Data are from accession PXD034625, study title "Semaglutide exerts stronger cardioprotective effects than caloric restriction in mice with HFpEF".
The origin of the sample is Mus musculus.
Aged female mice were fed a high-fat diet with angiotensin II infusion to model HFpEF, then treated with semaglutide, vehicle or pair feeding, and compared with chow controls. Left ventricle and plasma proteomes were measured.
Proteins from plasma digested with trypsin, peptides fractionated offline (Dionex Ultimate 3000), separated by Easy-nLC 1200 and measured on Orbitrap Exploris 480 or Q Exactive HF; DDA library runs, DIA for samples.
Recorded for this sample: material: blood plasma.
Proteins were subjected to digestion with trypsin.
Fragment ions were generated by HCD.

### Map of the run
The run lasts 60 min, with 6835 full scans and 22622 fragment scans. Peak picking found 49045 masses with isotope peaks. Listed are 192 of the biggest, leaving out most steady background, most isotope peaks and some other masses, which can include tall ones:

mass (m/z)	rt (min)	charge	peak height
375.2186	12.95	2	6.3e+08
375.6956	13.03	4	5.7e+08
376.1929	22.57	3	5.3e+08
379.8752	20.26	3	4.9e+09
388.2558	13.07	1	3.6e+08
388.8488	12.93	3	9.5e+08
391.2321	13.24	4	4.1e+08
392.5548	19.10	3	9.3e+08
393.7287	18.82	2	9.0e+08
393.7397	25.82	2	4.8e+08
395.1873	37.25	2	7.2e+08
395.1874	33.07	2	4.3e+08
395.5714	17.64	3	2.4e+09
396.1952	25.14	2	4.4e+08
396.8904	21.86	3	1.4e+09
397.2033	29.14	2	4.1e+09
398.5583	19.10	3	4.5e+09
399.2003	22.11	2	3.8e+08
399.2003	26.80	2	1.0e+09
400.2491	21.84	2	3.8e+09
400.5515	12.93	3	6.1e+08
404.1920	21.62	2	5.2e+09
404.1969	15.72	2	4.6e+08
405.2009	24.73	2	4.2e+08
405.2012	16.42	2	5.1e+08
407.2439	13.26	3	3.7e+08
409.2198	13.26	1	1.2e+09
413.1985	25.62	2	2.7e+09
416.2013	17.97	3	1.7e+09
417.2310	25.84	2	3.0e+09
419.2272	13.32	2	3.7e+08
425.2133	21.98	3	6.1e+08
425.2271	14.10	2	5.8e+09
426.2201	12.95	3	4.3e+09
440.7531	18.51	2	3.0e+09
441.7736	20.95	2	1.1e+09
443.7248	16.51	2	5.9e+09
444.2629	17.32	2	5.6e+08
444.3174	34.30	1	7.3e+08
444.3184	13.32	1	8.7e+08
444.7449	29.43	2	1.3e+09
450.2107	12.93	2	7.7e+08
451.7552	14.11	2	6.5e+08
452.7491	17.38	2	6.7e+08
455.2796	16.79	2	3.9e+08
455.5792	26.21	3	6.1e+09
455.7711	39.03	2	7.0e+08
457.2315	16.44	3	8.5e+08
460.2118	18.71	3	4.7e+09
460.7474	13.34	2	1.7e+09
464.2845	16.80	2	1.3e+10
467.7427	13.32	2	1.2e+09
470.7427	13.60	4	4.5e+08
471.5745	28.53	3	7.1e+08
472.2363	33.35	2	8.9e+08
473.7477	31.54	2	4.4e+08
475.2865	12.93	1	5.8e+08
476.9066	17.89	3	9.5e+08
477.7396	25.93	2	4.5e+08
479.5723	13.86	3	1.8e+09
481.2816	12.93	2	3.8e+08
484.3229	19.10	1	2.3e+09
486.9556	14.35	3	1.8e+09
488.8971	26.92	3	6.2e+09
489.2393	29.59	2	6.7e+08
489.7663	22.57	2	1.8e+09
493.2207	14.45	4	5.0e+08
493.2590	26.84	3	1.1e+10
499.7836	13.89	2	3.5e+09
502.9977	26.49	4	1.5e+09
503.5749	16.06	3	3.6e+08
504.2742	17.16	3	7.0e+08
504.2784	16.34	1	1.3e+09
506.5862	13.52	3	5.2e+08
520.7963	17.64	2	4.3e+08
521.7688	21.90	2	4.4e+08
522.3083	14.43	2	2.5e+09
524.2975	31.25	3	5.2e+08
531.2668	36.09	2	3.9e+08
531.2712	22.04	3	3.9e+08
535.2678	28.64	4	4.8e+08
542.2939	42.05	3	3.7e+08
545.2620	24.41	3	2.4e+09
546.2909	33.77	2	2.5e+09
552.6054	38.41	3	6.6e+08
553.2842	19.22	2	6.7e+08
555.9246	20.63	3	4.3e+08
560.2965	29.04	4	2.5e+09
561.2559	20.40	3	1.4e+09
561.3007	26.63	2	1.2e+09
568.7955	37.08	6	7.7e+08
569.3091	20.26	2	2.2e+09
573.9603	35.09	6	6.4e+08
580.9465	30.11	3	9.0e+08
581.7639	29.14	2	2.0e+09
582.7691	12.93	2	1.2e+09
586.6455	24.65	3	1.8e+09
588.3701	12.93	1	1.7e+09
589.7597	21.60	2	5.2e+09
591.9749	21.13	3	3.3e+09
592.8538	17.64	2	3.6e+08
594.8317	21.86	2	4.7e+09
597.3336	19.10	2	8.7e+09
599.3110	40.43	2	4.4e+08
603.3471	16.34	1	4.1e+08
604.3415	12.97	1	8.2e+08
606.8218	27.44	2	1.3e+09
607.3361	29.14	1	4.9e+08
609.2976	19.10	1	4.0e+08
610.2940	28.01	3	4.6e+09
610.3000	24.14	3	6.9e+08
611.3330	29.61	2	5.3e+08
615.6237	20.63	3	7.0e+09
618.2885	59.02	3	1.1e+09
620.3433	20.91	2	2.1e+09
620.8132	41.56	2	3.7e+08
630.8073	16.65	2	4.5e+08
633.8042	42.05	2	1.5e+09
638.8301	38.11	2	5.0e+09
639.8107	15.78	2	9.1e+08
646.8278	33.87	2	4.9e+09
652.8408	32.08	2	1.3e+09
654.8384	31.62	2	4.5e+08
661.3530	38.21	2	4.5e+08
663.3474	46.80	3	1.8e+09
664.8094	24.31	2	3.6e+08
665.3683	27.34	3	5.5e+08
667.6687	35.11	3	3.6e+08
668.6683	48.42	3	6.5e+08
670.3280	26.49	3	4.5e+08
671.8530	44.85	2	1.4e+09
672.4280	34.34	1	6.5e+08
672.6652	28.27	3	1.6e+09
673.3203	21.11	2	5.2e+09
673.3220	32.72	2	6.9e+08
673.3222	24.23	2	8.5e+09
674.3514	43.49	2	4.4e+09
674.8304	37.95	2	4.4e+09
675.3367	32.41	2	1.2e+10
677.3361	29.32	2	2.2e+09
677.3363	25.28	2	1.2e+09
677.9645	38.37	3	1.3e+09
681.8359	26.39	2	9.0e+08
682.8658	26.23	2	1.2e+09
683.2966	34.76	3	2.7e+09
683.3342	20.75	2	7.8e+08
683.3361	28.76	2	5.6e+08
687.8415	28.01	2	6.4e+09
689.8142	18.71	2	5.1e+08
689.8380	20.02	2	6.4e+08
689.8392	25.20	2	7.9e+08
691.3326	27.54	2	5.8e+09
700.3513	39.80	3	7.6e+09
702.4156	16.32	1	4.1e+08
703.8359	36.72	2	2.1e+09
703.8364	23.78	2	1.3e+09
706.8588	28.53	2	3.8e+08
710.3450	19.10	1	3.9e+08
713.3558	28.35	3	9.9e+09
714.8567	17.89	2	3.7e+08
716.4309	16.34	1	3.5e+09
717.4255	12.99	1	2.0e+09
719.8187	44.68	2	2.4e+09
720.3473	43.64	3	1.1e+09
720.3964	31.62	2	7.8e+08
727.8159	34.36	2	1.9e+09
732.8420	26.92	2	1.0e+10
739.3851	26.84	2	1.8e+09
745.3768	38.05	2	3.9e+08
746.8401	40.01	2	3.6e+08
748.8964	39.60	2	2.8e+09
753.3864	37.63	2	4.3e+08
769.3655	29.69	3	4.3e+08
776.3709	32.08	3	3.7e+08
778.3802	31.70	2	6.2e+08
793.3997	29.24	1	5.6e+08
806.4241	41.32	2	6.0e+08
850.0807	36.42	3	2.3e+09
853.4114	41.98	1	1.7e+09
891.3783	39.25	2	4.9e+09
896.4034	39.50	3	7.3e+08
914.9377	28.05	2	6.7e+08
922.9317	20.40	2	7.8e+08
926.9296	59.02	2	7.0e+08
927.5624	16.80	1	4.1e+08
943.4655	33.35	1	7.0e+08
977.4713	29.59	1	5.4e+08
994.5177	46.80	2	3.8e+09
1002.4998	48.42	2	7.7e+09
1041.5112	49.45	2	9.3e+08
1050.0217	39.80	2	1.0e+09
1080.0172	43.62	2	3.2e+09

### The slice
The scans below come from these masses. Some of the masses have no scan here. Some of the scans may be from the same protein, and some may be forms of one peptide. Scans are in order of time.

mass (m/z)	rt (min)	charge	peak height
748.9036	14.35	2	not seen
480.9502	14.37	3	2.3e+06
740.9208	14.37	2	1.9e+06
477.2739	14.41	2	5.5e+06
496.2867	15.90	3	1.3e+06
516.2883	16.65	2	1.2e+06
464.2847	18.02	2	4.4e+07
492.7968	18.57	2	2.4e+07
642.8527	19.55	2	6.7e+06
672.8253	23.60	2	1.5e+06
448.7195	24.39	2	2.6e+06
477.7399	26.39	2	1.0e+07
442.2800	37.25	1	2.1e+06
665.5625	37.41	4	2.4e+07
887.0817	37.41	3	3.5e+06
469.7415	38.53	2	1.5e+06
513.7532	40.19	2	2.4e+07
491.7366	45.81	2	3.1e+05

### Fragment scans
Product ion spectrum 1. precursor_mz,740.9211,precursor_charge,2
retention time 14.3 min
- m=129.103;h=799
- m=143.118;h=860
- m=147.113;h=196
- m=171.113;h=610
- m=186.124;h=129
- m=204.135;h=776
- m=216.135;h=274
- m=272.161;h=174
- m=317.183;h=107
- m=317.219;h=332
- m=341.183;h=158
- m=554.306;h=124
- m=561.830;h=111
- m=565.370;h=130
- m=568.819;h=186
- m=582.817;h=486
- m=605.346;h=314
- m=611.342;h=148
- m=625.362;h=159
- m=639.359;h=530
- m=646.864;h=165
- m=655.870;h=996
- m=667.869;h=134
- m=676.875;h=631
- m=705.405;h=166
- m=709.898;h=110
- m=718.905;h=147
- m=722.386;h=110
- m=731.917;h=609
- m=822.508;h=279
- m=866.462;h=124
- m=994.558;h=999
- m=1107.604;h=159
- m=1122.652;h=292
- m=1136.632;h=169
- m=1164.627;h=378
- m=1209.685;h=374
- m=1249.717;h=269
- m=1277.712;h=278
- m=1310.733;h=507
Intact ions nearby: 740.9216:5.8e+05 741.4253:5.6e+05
What it could be: {"AVTSKGDKELLIGK with a sodium ion in place of a proton (+21.982 Da) (unlocalised)": "very likely"}
Ion assignments:
994.558 → y9
655.870 → y12^2
143.118 → a2
129.103 → y1-18
204.135 → y2
171.113 → b2
731.917 → prec-18^2
639.359 → b12^2
1310.733 → y12
582.817 → b11^2
1164.627 → b11
1209.685 → y11
317.219 → y3
605.346 → y11^2
1122.652 → y10
822.508 → y7
1277.712 → b12
216.135 → int. SK
1249.717 → a12
147.113 → y1
272.161 → b3
1136.632 → a11
705.405 → y13^2
646.864 → y12-18^2
341.183 → b4-18
667.869 → b13^2
186.124 → y2-18
561.830 → y10^2
317.183 → int. TSK

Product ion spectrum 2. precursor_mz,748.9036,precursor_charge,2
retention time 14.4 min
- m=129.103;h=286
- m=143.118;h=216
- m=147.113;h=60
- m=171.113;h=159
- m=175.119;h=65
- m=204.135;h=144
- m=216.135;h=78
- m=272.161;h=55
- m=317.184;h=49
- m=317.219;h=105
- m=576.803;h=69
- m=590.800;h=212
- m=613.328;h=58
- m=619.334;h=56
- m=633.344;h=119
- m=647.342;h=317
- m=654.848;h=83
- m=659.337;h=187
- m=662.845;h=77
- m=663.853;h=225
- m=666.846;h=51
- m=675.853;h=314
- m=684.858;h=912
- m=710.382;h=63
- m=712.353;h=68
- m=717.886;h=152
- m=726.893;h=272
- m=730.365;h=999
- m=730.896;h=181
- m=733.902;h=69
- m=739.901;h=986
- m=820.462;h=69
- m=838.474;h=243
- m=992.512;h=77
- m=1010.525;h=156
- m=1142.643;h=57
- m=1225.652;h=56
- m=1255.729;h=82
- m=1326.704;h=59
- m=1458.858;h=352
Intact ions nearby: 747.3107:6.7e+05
Relative to scan 1, this peptide measures about 15.96 Da heavier. Recurring here: that scan's b2, b3, y1, y2 and y3. Moved by the same mass, divided by the ion's charge: that scan's b11^2 to 590.800, b12^2 to 647.342, b13^2 to 675.853, y7 to 838.474, y9 to 1010.525.
What it could be: {"AVTSKGDKELLIGK with a calcium ion in place of two protons (+37.947 Da) (unlocalised)": "very likely"}
Ion assignments:
739.901 → prec-18^2
647.342 → b12^2
675.853 → b13^2
129.103 → y1-18
838.474 → y7
663.853 → y12^2
143.118 → a2
590.800 → b11^2
659.337 → b7
171.113 → b2
1010.525 → y9
204.135 → y2
317.219 → y3
654.848 → y12-18^2
216.135 → int. SK
992.512 → y9-18
820.462 → y7-18
710.382 → y6
147.113 → y1
1326.704 → y12
613.328 → y11^2
1225.652 → y11
272.161 → b3
666.846 → b13-18^2
317.184 → int. TSK

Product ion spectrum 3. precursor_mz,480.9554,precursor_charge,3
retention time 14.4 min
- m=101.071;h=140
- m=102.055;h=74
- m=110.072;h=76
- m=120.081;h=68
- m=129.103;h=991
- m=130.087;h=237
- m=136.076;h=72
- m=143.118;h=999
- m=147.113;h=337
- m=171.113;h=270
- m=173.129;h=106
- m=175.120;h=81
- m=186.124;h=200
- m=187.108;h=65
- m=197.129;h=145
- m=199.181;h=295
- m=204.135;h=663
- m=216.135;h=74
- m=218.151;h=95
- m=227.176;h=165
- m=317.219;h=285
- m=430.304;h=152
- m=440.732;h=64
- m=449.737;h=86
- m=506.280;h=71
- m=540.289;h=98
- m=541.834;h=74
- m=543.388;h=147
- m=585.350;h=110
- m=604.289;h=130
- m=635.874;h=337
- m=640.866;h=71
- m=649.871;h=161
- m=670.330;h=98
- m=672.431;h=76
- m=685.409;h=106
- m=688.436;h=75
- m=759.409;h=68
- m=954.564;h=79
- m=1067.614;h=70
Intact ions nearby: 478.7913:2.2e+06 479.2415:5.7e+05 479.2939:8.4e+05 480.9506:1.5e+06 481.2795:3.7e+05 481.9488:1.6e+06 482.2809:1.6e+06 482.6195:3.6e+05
Against scan 1, this peptide measures about 39.98 Da lighter. The peaks in common include that scan's b2, y1, y2 and y3. Moved by the same mass, divided by the ion's charge: scan 1's y9 to 954.564, y10^2 to 541.834, y11^2 to 585.350, y12^2 to 635.874, y13^2 to 685.409.
What it could be: {"AVTSKGD[Dehydrated]KELLIGK": "very likely"}
Ion assignments:
143.118 → a2
129.103 → y1-18
204.135 → y2
147.113 → y1
635.874 → y12^2
199.181 → int. LL-28
317.219 → y3
171.113 → b2
130.087 → y1-17
186.124 → y2-18
227.176 → int. LL
430.304 → y4
543.388 → y5
585.350 → y11^2
685.409 → y13^2
449.737 → b9^2
954.564 → y9
672.431 → y6
102.055 → immonium E
541.834 → y10^2
216.135 → int. SK
506.280 → b10^2
187.108 → y2-17
440.732 → b9-18^2

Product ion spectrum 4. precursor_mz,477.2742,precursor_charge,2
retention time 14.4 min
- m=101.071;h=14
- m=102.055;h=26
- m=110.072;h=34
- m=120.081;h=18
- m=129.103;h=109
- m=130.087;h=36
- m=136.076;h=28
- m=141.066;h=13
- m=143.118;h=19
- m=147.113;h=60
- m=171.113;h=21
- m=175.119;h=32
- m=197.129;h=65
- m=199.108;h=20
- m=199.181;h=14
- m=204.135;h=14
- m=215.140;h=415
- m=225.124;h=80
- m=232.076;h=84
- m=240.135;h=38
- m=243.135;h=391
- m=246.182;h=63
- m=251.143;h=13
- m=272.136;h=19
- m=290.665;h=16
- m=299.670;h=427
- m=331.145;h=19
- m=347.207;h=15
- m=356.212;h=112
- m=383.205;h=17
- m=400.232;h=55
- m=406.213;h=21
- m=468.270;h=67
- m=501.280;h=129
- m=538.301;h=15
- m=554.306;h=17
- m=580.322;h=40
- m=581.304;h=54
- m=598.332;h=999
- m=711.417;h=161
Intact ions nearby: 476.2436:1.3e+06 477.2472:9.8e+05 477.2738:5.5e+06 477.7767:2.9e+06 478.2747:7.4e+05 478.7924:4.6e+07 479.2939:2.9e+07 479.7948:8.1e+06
What it could be: {"ELLPTKD[Dehydrated]R": "very likely"}
Ion assignments:
598.332 → y5
299.670 → y5^2
215.140 → a2
243.135 → b2
711.417 → y6
501.280 → y4
225.124 → b2-18
468.270 → prec-18^2
400.232 → y3
581.304 → y5-17
580.322 → y5-18
175.119 → y1
102.055 → a1
171.113 → int. PT-28
199.108 → int. PT
272.136 → y2
383.205 → y3-17
290.665 → y5-18^2
347.207 → y6-18^2
251.143 → y4^2

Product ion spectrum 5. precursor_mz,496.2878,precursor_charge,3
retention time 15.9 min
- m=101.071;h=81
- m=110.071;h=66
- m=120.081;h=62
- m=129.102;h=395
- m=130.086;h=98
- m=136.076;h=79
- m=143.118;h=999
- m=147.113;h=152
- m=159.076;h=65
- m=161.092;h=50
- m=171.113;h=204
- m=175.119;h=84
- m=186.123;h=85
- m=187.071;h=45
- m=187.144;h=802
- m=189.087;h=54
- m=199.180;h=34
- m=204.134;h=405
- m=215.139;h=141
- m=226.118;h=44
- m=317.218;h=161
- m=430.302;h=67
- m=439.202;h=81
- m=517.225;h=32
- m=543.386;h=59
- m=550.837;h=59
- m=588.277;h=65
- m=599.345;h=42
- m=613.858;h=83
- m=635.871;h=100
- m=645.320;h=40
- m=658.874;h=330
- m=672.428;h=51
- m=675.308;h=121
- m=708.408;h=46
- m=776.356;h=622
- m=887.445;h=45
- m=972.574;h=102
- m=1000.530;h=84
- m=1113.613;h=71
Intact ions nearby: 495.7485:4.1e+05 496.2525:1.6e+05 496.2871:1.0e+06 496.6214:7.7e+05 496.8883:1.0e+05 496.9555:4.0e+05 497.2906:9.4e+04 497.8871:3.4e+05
Against scan 1, this peptide measures about 6.01 Da heavier. Recurring here: that scan's b2, y1, y2 and y3. Moved by the same mass, divided by the ion's charge: scan 1's y12^2 to 658.874, y13^2 to 708.408.
What it could be: {"AVTS[Formyl]KGDKELLIGK": "toss-up", "AVT[Formyl]SKGDKELLIGK": "long shot"}
Ion assignments for the leading candidate:
143.118 → a2
204.134 → y2
129.102 → y1-18
658.874 → y12^2
171.113 → b2
317.218 → y3
147.113 → y1
972.574 → y9
130.086 → y1-17
186.123 → y2-18
430.302 → y4
543.386 → y5
550.837 → y10^2
672.428 → y6
708.408 → y13^2
599.345 → y11-18^2

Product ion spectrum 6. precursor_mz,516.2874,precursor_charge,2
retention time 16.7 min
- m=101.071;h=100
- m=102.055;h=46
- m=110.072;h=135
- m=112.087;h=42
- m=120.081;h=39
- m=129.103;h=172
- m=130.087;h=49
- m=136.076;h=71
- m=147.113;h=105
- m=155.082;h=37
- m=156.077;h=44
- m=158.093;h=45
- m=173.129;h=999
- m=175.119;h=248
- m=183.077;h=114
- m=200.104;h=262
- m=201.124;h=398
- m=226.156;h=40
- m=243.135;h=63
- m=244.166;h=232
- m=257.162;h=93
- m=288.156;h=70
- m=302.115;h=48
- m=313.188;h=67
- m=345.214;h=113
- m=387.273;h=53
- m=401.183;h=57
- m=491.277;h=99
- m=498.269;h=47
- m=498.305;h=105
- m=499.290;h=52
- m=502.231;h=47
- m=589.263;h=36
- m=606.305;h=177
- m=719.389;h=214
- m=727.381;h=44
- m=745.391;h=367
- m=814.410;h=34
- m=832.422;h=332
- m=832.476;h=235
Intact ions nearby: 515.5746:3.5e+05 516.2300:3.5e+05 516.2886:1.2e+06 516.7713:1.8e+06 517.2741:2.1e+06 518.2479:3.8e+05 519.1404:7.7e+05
What it could be: {"AQLIDMK[Carbamidomethyl]R": "likely"}
Ion assignments:
200.104 → b2
175.119 → y1
832.476 → y6
719.389 → y5
606.305 → y4
183.077 → b2-17
101.071 → immonium Q
491.277 → y3
313.188 → b3
158.093 → y1-17
112.087 → immonium R-17

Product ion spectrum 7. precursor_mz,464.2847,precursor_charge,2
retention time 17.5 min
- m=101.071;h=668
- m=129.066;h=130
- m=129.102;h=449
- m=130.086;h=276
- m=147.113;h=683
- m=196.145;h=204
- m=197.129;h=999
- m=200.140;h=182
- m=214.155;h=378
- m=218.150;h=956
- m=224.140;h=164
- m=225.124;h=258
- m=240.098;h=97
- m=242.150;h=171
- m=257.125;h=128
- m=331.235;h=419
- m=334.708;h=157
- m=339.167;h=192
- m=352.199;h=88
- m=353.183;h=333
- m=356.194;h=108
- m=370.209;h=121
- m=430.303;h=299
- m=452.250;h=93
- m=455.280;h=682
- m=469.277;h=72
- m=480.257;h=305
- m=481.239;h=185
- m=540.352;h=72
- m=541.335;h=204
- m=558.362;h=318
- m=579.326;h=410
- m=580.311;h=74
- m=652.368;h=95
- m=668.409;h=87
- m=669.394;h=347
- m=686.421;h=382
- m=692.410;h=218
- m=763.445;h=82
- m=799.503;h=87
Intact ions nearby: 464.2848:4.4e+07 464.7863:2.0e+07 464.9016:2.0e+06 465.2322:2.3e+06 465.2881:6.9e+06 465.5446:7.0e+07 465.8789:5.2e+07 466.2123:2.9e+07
What it could be: {"QLQQVIAK": "near certain"}
Ion assignments:
218.150 → y2
147.113 → y1
455.280 → prec-18^2
101.071 → a1
129.102 → y1-18
331.235 → y3
579.326 → b5-18
686.421 → y6
214.155 → a2
669.394 → y6-17
353.183 → b3-17
558.362 → y5
480.257 → b4-18
430.303 → y4
130.086 → y1-17
225.124 → b2-17
692.410 → b6-18
541.335 → y5-17
481.239 → b4-17
200.140 → y2-18
242.150 → b2
224.140 → b2-18
257.125 → int. QQ
370.209 → b3
356.194 → int. QQV
352.199 → b3-18
799.503 → y7
763.445 → b7-18
580.311 → b5-17
469.277 → int. LQQV

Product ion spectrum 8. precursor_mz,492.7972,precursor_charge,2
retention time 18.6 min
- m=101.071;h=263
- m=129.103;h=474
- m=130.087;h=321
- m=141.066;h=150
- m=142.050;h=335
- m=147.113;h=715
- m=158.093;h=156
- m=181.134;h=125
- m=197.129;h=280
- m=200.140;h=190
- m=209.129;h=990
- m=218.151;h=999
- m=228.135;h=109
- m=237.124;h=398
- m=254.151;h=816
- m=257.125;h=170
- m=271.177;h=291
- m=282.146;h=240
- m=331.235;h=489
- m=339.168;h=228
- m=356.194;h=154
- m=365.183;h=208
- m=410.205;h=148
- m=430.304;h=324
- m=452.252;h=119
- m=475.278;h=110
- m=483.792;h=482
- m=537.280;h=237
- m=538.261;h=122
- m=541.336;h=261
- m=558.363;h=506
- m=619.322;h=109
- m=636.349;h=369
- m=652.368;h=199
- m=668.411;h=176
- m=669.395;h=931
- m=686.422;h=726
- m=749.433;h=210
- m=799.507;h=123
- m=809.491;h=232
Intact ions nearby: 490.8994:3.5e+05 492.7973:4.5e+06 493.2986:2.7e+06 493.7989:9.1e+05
Relative to scan 7, this peptide measures about 57.02 Da heavier. The peaks in common include scan 7's y1, y2, y3, y4, y5, y6 and y7.
What it could be: {"[Carbamidomethyl]-QLQQVIAK": "likely"}
Ion assignments:
218.151 → y2
669.395 → y6-17
686.422 → y6
147.113 → y1
558.363 → y5
331.235 → y3
483.792 → prec-18^2
129.103 → y1-18
636.349 → b5-18
430.304 → y4
130.087 → y1-17
271.177 → a2
101.071 → immonium Q
541.336 → y5-17
282.146 → b2-17
537.280 → b4-18
749.433 → b6-18
200.140 → y2-18
257.125 → int. QQ
158.093 → a1
356.194 → int. QQV
410.205 → b3-17
799.507 → y7
538.261 → b4-17
228.135 → int. QV

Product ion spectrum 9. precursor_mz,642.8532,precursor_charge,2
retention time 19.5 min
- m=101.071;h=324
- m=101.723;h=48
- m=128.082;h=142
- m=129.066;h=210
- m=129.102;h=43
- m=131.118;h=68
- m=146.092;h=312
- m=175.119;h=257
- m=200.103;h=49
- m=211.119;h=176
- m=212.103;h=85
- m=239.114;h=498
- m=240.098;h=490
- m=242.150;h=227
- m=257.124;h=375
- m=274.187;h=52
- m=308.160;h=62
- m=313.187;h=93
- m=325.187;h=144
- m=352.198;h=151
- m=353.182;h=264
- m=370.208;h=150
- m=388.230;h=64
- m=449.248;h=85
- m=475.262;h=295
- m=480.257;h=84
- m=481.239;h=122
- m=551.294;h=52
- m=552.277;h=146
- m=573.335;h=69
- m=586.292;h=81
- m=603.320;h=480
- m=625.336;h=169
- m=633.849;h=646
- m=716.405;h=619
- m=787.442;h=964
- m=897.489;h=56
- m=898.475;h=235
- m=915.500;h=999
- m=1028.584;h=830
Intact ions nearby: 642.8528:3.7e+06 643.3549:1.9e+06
What it could be: {"QQIQALQSNVR": "near certain"}
Ion assignments:
915.500 → y8
787.442 → y7
1028.584 → y9
633.849 → prec-18^2
716.405 → y6
239.114 → b2-18
240.098 → b2-17
603.320 → y5
257.124 → b2
101.071 → a1
475.262 → y4
353.182 → b3-17
175.119 → y1
898.475 → y8-17
242.150 → int. QI
352.198 → b3-18
370.208 → b3
552.277 → b5-17
481.239 → b4-17
313.187 → int. IQA
449.248 → y8-18^2
480.257 → b4-18
586.292 → y5-17
388.230 → y3
551.294 → b5-18
274.187 → y2
200.103 → int. QA

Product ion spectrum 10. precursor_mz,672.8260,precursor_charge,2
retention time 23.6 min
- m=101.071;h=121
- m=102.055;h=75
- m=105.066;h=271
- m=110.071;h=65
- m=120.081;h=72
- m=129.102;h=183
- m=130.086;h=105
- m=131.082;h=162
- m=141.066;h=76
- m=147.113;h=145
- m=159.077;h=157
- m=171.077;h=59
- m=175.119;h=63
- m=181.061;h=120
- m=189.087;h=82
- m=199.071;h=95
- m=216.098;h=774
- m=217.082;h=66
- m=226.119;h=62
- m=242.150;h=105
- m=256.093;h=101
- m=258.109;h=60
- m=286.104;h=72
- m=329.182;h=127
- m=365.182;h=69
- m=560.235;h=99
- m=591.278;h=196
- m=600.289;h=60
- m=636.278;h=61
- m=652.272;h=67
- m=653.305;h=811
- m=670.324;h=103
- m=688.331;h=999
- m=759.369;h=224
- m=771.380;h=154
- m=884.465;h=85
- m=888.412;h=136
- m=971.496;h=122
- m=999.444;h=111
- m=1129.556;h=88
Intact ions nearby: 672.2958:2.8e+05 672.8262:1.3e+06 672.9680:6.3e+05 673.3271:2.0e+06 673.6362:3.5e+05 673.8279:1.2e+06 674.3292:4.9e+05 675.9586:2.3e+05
What it could be: {"SQLQEAPPEW[Dioxidation]K": "very likely"}
Ion assignments:
688.331 → y5
216.098 → b2
759.369 → y6
591.278 → y4
129.102 → y1-18
147.113 → y1
888.412 → y7
329.182 → b3
101.071 → immonium Q
999.444 → y8-17
130.086 → y1-17
242.150 → int. QL
670.324 → y5-18
199.071 → b2-17
1129.556 → y9
102.055 → immonium E
365.182 → y2
258.109 → int. QE

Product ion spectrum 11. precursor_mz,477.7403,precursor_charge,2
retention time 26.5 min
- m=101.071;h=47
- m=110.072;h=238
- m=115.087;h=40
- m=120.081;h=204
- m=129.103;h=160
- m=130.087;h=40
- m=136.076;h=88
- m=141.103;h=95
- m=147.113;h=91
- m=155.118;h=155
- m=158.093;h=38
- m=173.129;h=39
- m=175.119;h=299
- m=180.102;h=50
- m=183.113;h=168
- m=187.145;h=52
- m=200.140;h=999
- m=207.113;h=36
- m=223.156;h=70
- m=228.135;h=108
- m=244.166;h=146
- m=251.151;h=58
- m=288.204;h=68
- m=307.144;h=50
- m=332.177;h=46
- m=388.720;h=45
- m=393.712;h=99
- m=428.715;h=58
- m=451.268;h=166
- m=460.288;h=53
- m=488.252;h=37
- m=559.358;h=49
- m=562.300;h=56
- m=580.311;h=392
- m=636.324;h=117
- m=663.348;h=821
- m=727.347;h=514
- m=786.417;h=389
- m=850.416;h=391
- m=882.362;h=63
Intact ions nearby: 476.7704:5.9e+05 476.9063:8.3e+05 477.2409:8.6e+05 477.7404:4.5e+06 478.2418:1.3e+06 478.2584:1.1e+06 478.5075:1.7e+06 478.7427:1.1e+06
What it could be: {"NIM[Oxidation]EYLR": "near certain"}
Ion assignments:
200.140 → a2
663.348 → y5-64
727.347 → y5
580.311 → y4
175.119 → y1
451.268 → y3
228.135 → b2
136.076 → immonium Y
288.204 → y2
562.300 → y4-18
158.093 → y1-17

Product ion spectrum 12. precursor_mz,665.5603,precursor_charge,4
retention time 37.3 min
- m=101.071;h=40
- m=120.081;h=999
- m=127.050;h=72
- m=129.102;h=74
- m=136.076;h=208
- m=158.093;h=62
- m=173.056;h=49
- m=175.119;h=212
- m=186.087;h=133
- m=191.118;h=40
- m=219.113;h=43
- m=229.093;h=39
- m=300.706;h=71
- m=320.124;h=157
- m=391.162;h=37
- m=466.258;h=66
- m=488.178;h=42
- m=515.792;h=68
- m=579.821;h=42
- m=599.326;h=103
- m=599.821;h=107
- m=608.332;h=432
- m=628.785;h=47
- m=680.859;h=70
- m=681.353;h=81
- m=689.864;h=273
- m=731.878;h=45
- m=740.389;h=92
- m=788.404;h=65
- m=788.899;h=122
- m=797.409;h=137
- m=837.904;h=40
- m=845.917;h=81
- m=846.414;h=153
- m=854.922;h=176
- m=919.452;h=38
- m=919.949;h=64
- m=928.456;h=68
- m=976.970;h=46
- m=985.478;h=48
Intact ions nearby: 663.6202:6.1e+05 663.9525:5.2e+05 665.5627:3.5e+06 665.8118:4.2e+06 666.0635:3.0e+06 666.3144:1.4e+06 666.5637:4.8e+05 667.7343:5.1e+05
What it could be: {"GDFANANNFDNTYGQVSEDLRRR": "near certain"}
Ion assignments:
120.081 → immonium F
608.332 → y10^2
689.864 → y11^2
175.119 → y1
136.076 → immonium Y
854.922 → y14^2
320.124 → b3
846.414 → y14-17^2
797.409 → y13^2
186.087 → int. AN
788.899 → y13-17^2
599.821 → y10-17^2
599.326 → y10-18^2
740.389 → y12^2
681.353 → y11-17^2
845.917 → y14-18^2
300.706 → y4^2
680.859 → y11-18^2
928.456 → y15^2
515.792 → y8^2
466.258 → y7^2
788.404 → y13-18^2
919.949 → y15-17^2
158.093 → y1-17
173.056 → b2
985.478 → y16^2
976.970 → y16-17^2
731.878 → y12-17^2
219.113 → int. FA
488.178 → b5-17
579.821 → y9^2
191.118 → int. FA-28
101.071 → immonium Q
229.093 → int. NN
919.452 → y15-18^2
391.162 → b4

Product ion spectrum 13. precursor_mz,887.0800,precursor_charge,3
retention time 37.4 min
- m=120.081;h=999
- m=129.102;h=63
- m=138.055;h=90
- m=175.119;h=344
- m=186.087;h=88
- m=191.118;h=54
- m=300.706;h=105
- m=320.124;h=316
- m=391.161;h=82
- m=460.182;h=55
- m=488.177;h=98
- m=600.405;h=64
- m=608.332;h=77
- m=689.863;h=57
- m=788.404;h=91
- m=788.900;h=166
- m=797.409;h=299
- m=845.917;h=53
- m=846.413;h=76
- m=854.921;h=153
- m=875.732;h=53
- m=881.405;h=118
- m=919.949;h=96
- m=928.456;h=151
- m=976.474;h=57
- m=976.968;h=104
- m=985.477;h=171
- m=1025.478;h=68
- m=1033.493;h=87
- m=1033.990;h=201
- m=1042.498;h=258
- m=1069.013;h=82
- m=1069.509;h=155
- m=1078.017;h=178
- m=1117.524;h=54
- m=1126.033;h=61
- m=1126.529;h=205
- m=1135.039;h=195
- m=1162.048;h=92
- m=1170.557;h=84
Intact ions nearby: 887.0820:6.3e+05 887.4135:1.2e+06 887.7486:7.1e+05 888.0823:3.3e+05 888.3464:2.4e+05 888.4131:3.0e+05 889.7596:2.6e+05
Same neutral mass as scan 12, in a different charge state and at about the same time. Recurring here: scan 12's y1, y4^2, y10^2, y11^2, y13^2, y14^2, y15^2 and y16^2.
What it could be: {"GDFANANNFDNTYGQVSEDLRRR": "near certain"}
Ion assignments:
120.081 → immonium F
175.119 → y1
320.124 → b3
797.409 → y13^2
1042.498 → y17^2
1126.529 → y19-17^2
1033.990 → y17-17^2
1135.039 → y19^2
1078.017 → y18^2
985.477 → y16^2
788.900 → y13-17^2
1069.509 → y18-17^2
854.921 → y14^2
928.456 → y15^2
881.405 → prec-17^3
300.706 → y4^2
976.968 → y16-17^2
488.177 → b5-17
919.949 → y15-17^2
1162.048 → y20-17^2
788.404 → y13-18^2
186.087 → int. AN
1033.493 → y17-18^2
1170.557 → y20^2
391.161 → b4
1069.013 → y18-18^2
608.332 → y10^2
846.413 → y14-17^2
600.405 → y4
1126.033 → y19-18^2
976.474 → y16-18^2
689.863 → y11^2
845.917 → y14-18^2

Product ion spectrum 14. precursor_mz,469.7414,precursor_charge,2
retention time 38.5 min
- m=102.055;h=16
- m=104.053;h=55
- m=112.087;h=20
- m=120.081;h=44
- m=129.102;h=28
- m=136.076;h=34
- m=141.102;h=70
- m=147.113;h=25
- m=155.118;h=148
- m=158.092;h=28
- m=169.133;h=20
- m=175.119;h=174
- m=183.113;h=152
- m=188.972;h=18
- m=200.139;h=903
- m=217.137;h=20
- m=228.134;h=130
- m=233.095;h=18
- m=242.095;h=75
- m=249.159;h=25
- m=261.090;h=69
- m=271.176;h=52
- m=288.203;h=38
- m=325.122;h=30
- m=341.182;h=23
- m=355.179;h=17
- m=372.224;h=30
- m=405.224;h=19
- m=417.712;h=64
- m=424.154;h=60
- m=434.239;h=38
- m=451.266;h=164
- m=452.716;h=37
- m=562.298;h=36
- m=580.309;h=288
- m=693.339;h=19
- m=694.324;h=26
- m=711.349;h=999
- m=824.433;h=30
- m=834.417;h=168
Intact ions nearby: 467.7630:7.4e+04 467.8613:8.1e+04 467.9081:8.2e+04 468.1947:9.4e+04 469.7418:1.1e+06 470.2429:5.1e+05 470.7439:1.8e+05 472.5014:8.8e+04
Compared with scan 11, the neutral mass is about 16.00 Da lighter. The peaks in common include scan 11's b2, y1, y2, y3 and y4. Shifted by that mass: scan 11's y5 to 711.349.
What it could be: {"NIMEYLR": "near certain"}
Ion assignments:
711.349 → y5
200.139 → a2
580.309 → y4
175.119 → y1
451.266 → y3
228.134 → b2
261.090 → int. ME
424.154 → int. MEY
104.053 → immonium M
271.176 → y2-17
434.239 → y3-17
288.203 → y2
562.298 → y4-18
136.076 → immonium Y
824.433 → y6
158.092 → y1-17
694.324 → y5-17
112.087 → immonium R-17
693.339 → y5-18
233.095 → int. ME-28
102.055 → immonium E

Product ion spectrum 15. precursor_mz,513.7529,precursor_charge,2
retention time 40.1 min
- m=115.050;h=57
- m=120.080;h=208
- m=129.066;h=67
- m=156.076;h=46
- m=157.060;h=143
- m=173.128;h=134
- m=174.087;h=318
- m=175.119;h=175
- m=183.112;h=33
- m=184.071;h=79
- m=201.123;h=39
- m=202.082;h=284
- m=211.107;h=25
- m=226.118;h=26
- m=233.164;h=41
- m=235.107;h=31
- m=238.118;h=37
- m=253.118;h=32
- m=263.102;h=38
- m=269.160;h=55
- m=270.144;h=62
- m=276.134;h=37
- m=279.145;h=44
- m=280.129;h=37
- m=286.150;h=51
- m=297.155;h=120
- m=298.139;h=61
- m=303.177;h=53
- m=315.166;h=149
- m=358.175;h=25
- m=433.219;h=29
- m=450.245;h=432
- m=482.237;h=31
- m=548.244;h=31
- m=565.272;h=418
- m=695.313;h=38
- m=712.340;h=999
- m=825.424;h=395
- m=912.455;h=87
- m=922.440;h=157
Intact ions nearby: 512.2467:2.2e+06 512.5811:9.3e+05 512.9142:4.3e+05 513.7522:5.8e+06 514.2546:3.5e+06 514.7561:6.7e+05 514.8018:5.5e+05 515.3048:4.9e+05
What it could be: {"NSLFDFQR": "near certain"}
Ion assignments:
712.340 → y5
450.245 → y3
565.272 → y4
825.424 → y6
174.087 → a2
202.082 → b2
120.080 → immonium F
175.119 → y1
315.166 → b3
173.128 → int. SL-28
297.155 → b3-18
912.455 → y7
184.071 → b2-18
298.139 → b3-17
303.177 → y2
286.150 → y2-17
201.123 → int. SL
263.102 → int. FD
695.313 → y5-17
276.134 → int. FQ
183.112 → int. SL-18
548.244 → y4-17
235.107 → int. FD-28
433.219 → y3-17

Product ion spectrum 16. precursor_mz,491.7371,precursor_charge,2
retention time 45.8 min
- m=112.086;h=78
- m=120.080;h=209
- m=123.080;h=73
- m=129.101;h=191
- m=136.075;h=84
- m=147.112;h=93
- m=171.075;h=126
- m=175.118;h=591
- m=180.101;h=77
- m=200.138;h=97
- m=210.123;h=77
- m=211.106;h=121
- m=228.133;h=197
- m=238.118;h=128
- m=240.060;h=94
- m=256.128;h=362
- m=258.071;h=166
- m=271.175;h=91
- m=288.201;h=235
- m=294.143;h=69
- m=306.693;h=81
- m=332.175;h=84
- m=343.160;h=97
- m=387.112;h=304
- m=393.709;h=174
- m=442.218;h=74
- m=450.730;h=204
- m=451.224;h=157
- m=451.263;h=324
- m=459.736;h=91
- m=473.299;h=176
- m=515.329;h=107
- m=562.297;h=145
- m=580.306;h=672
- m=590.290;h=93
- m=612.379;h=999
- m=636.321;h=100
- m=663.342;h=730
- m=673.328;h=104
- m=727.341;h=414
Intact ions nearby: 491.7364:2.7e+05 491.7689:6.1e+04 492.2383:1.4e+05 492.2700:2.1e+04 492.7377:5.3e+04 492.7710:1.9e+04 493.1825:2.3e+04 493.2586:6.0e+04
Against scan 11, this peptide measures about 27.99 Da heavier. Shared peaks include that scan's y1, y2, y3, y4 and y5. Moved by the same mass: that scan's b2 to 256.128.
What it could be: {"[Formyl]-NIM[Oxidation]EYLR": "very likely"}
Ion assignments:
663.342 → y5-64
580.306 → y4
175.118 → y1
727.341 → y5
256.128 → b2
451.263 → y3
288.201 → y2
228.133 → a2
562.297 → y4-18
238.118 → b2-18
271.175 → y2-17
459.736 → prec-64^2
136.075 → immonium Y
112.086 → immonium R-17

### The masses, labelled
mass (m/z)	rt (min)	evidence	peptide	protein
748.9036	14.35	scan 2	AVTSKGDKELLIGK with a calcium ion in place of two protons (+37.947 Da); the site is not settled	Fga
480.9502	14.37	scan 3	AVTSKGD[Dehydrated]KELLIGK	Fga
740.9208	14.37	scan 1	AVTSKGDKELLIGK + a sodium ion in place of a proton (+21.982 Da) (site open)	Fga
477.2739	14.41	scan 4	ELLPTKD[Dehydrated]R	Fga
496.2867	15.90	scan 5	AVTS[Formyl]KGDKELLIGK (site uncertain)	Fga
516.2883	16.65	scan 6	AQLIDMK[Carbamidomethyl]R (uncertain)	Fga, if the peptide is right
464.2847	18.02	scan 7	QLQQVIAK	Fga
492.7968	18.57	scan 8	[Carbamidomethyl]-QLQQVIAK (uncertain)	Fga, if the peptide is right
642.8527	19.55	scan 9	QQIQALQSNVR	Fga
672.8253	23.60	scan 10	SQLQEAPPEW[Dioxidation]K	Fga
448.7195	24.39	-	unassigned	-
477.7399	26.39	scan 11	NIM[Oxidation]EYLR	Fga
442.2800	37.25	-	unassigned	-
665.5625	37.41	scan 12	GDFANANNFDNTYGQVSEDLRRR	Fga
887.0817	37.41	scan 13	GDFANANNFDNTYGQVSEDLRRR	Fga
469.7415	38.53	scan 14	NIMEYLR	Fga
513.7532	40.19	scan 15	NSLFDFQR	Fga
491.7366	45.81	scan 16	[Formyl]-NIM[Oxidation]EYLR	Fga

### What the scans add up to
- Scans 1, 2, 3, 4, 5, 7, 9, 10, 11, 12, 13, 14, 15 and 16: 8 peptides of Fibrinogen alpha chain (Fga, E9PV24). These scans cover residues 91-98, 109-138, 151-161, 204-219, 240-250 and 380-393 of its 789 residues. Scans 6 and 8 may belong here too.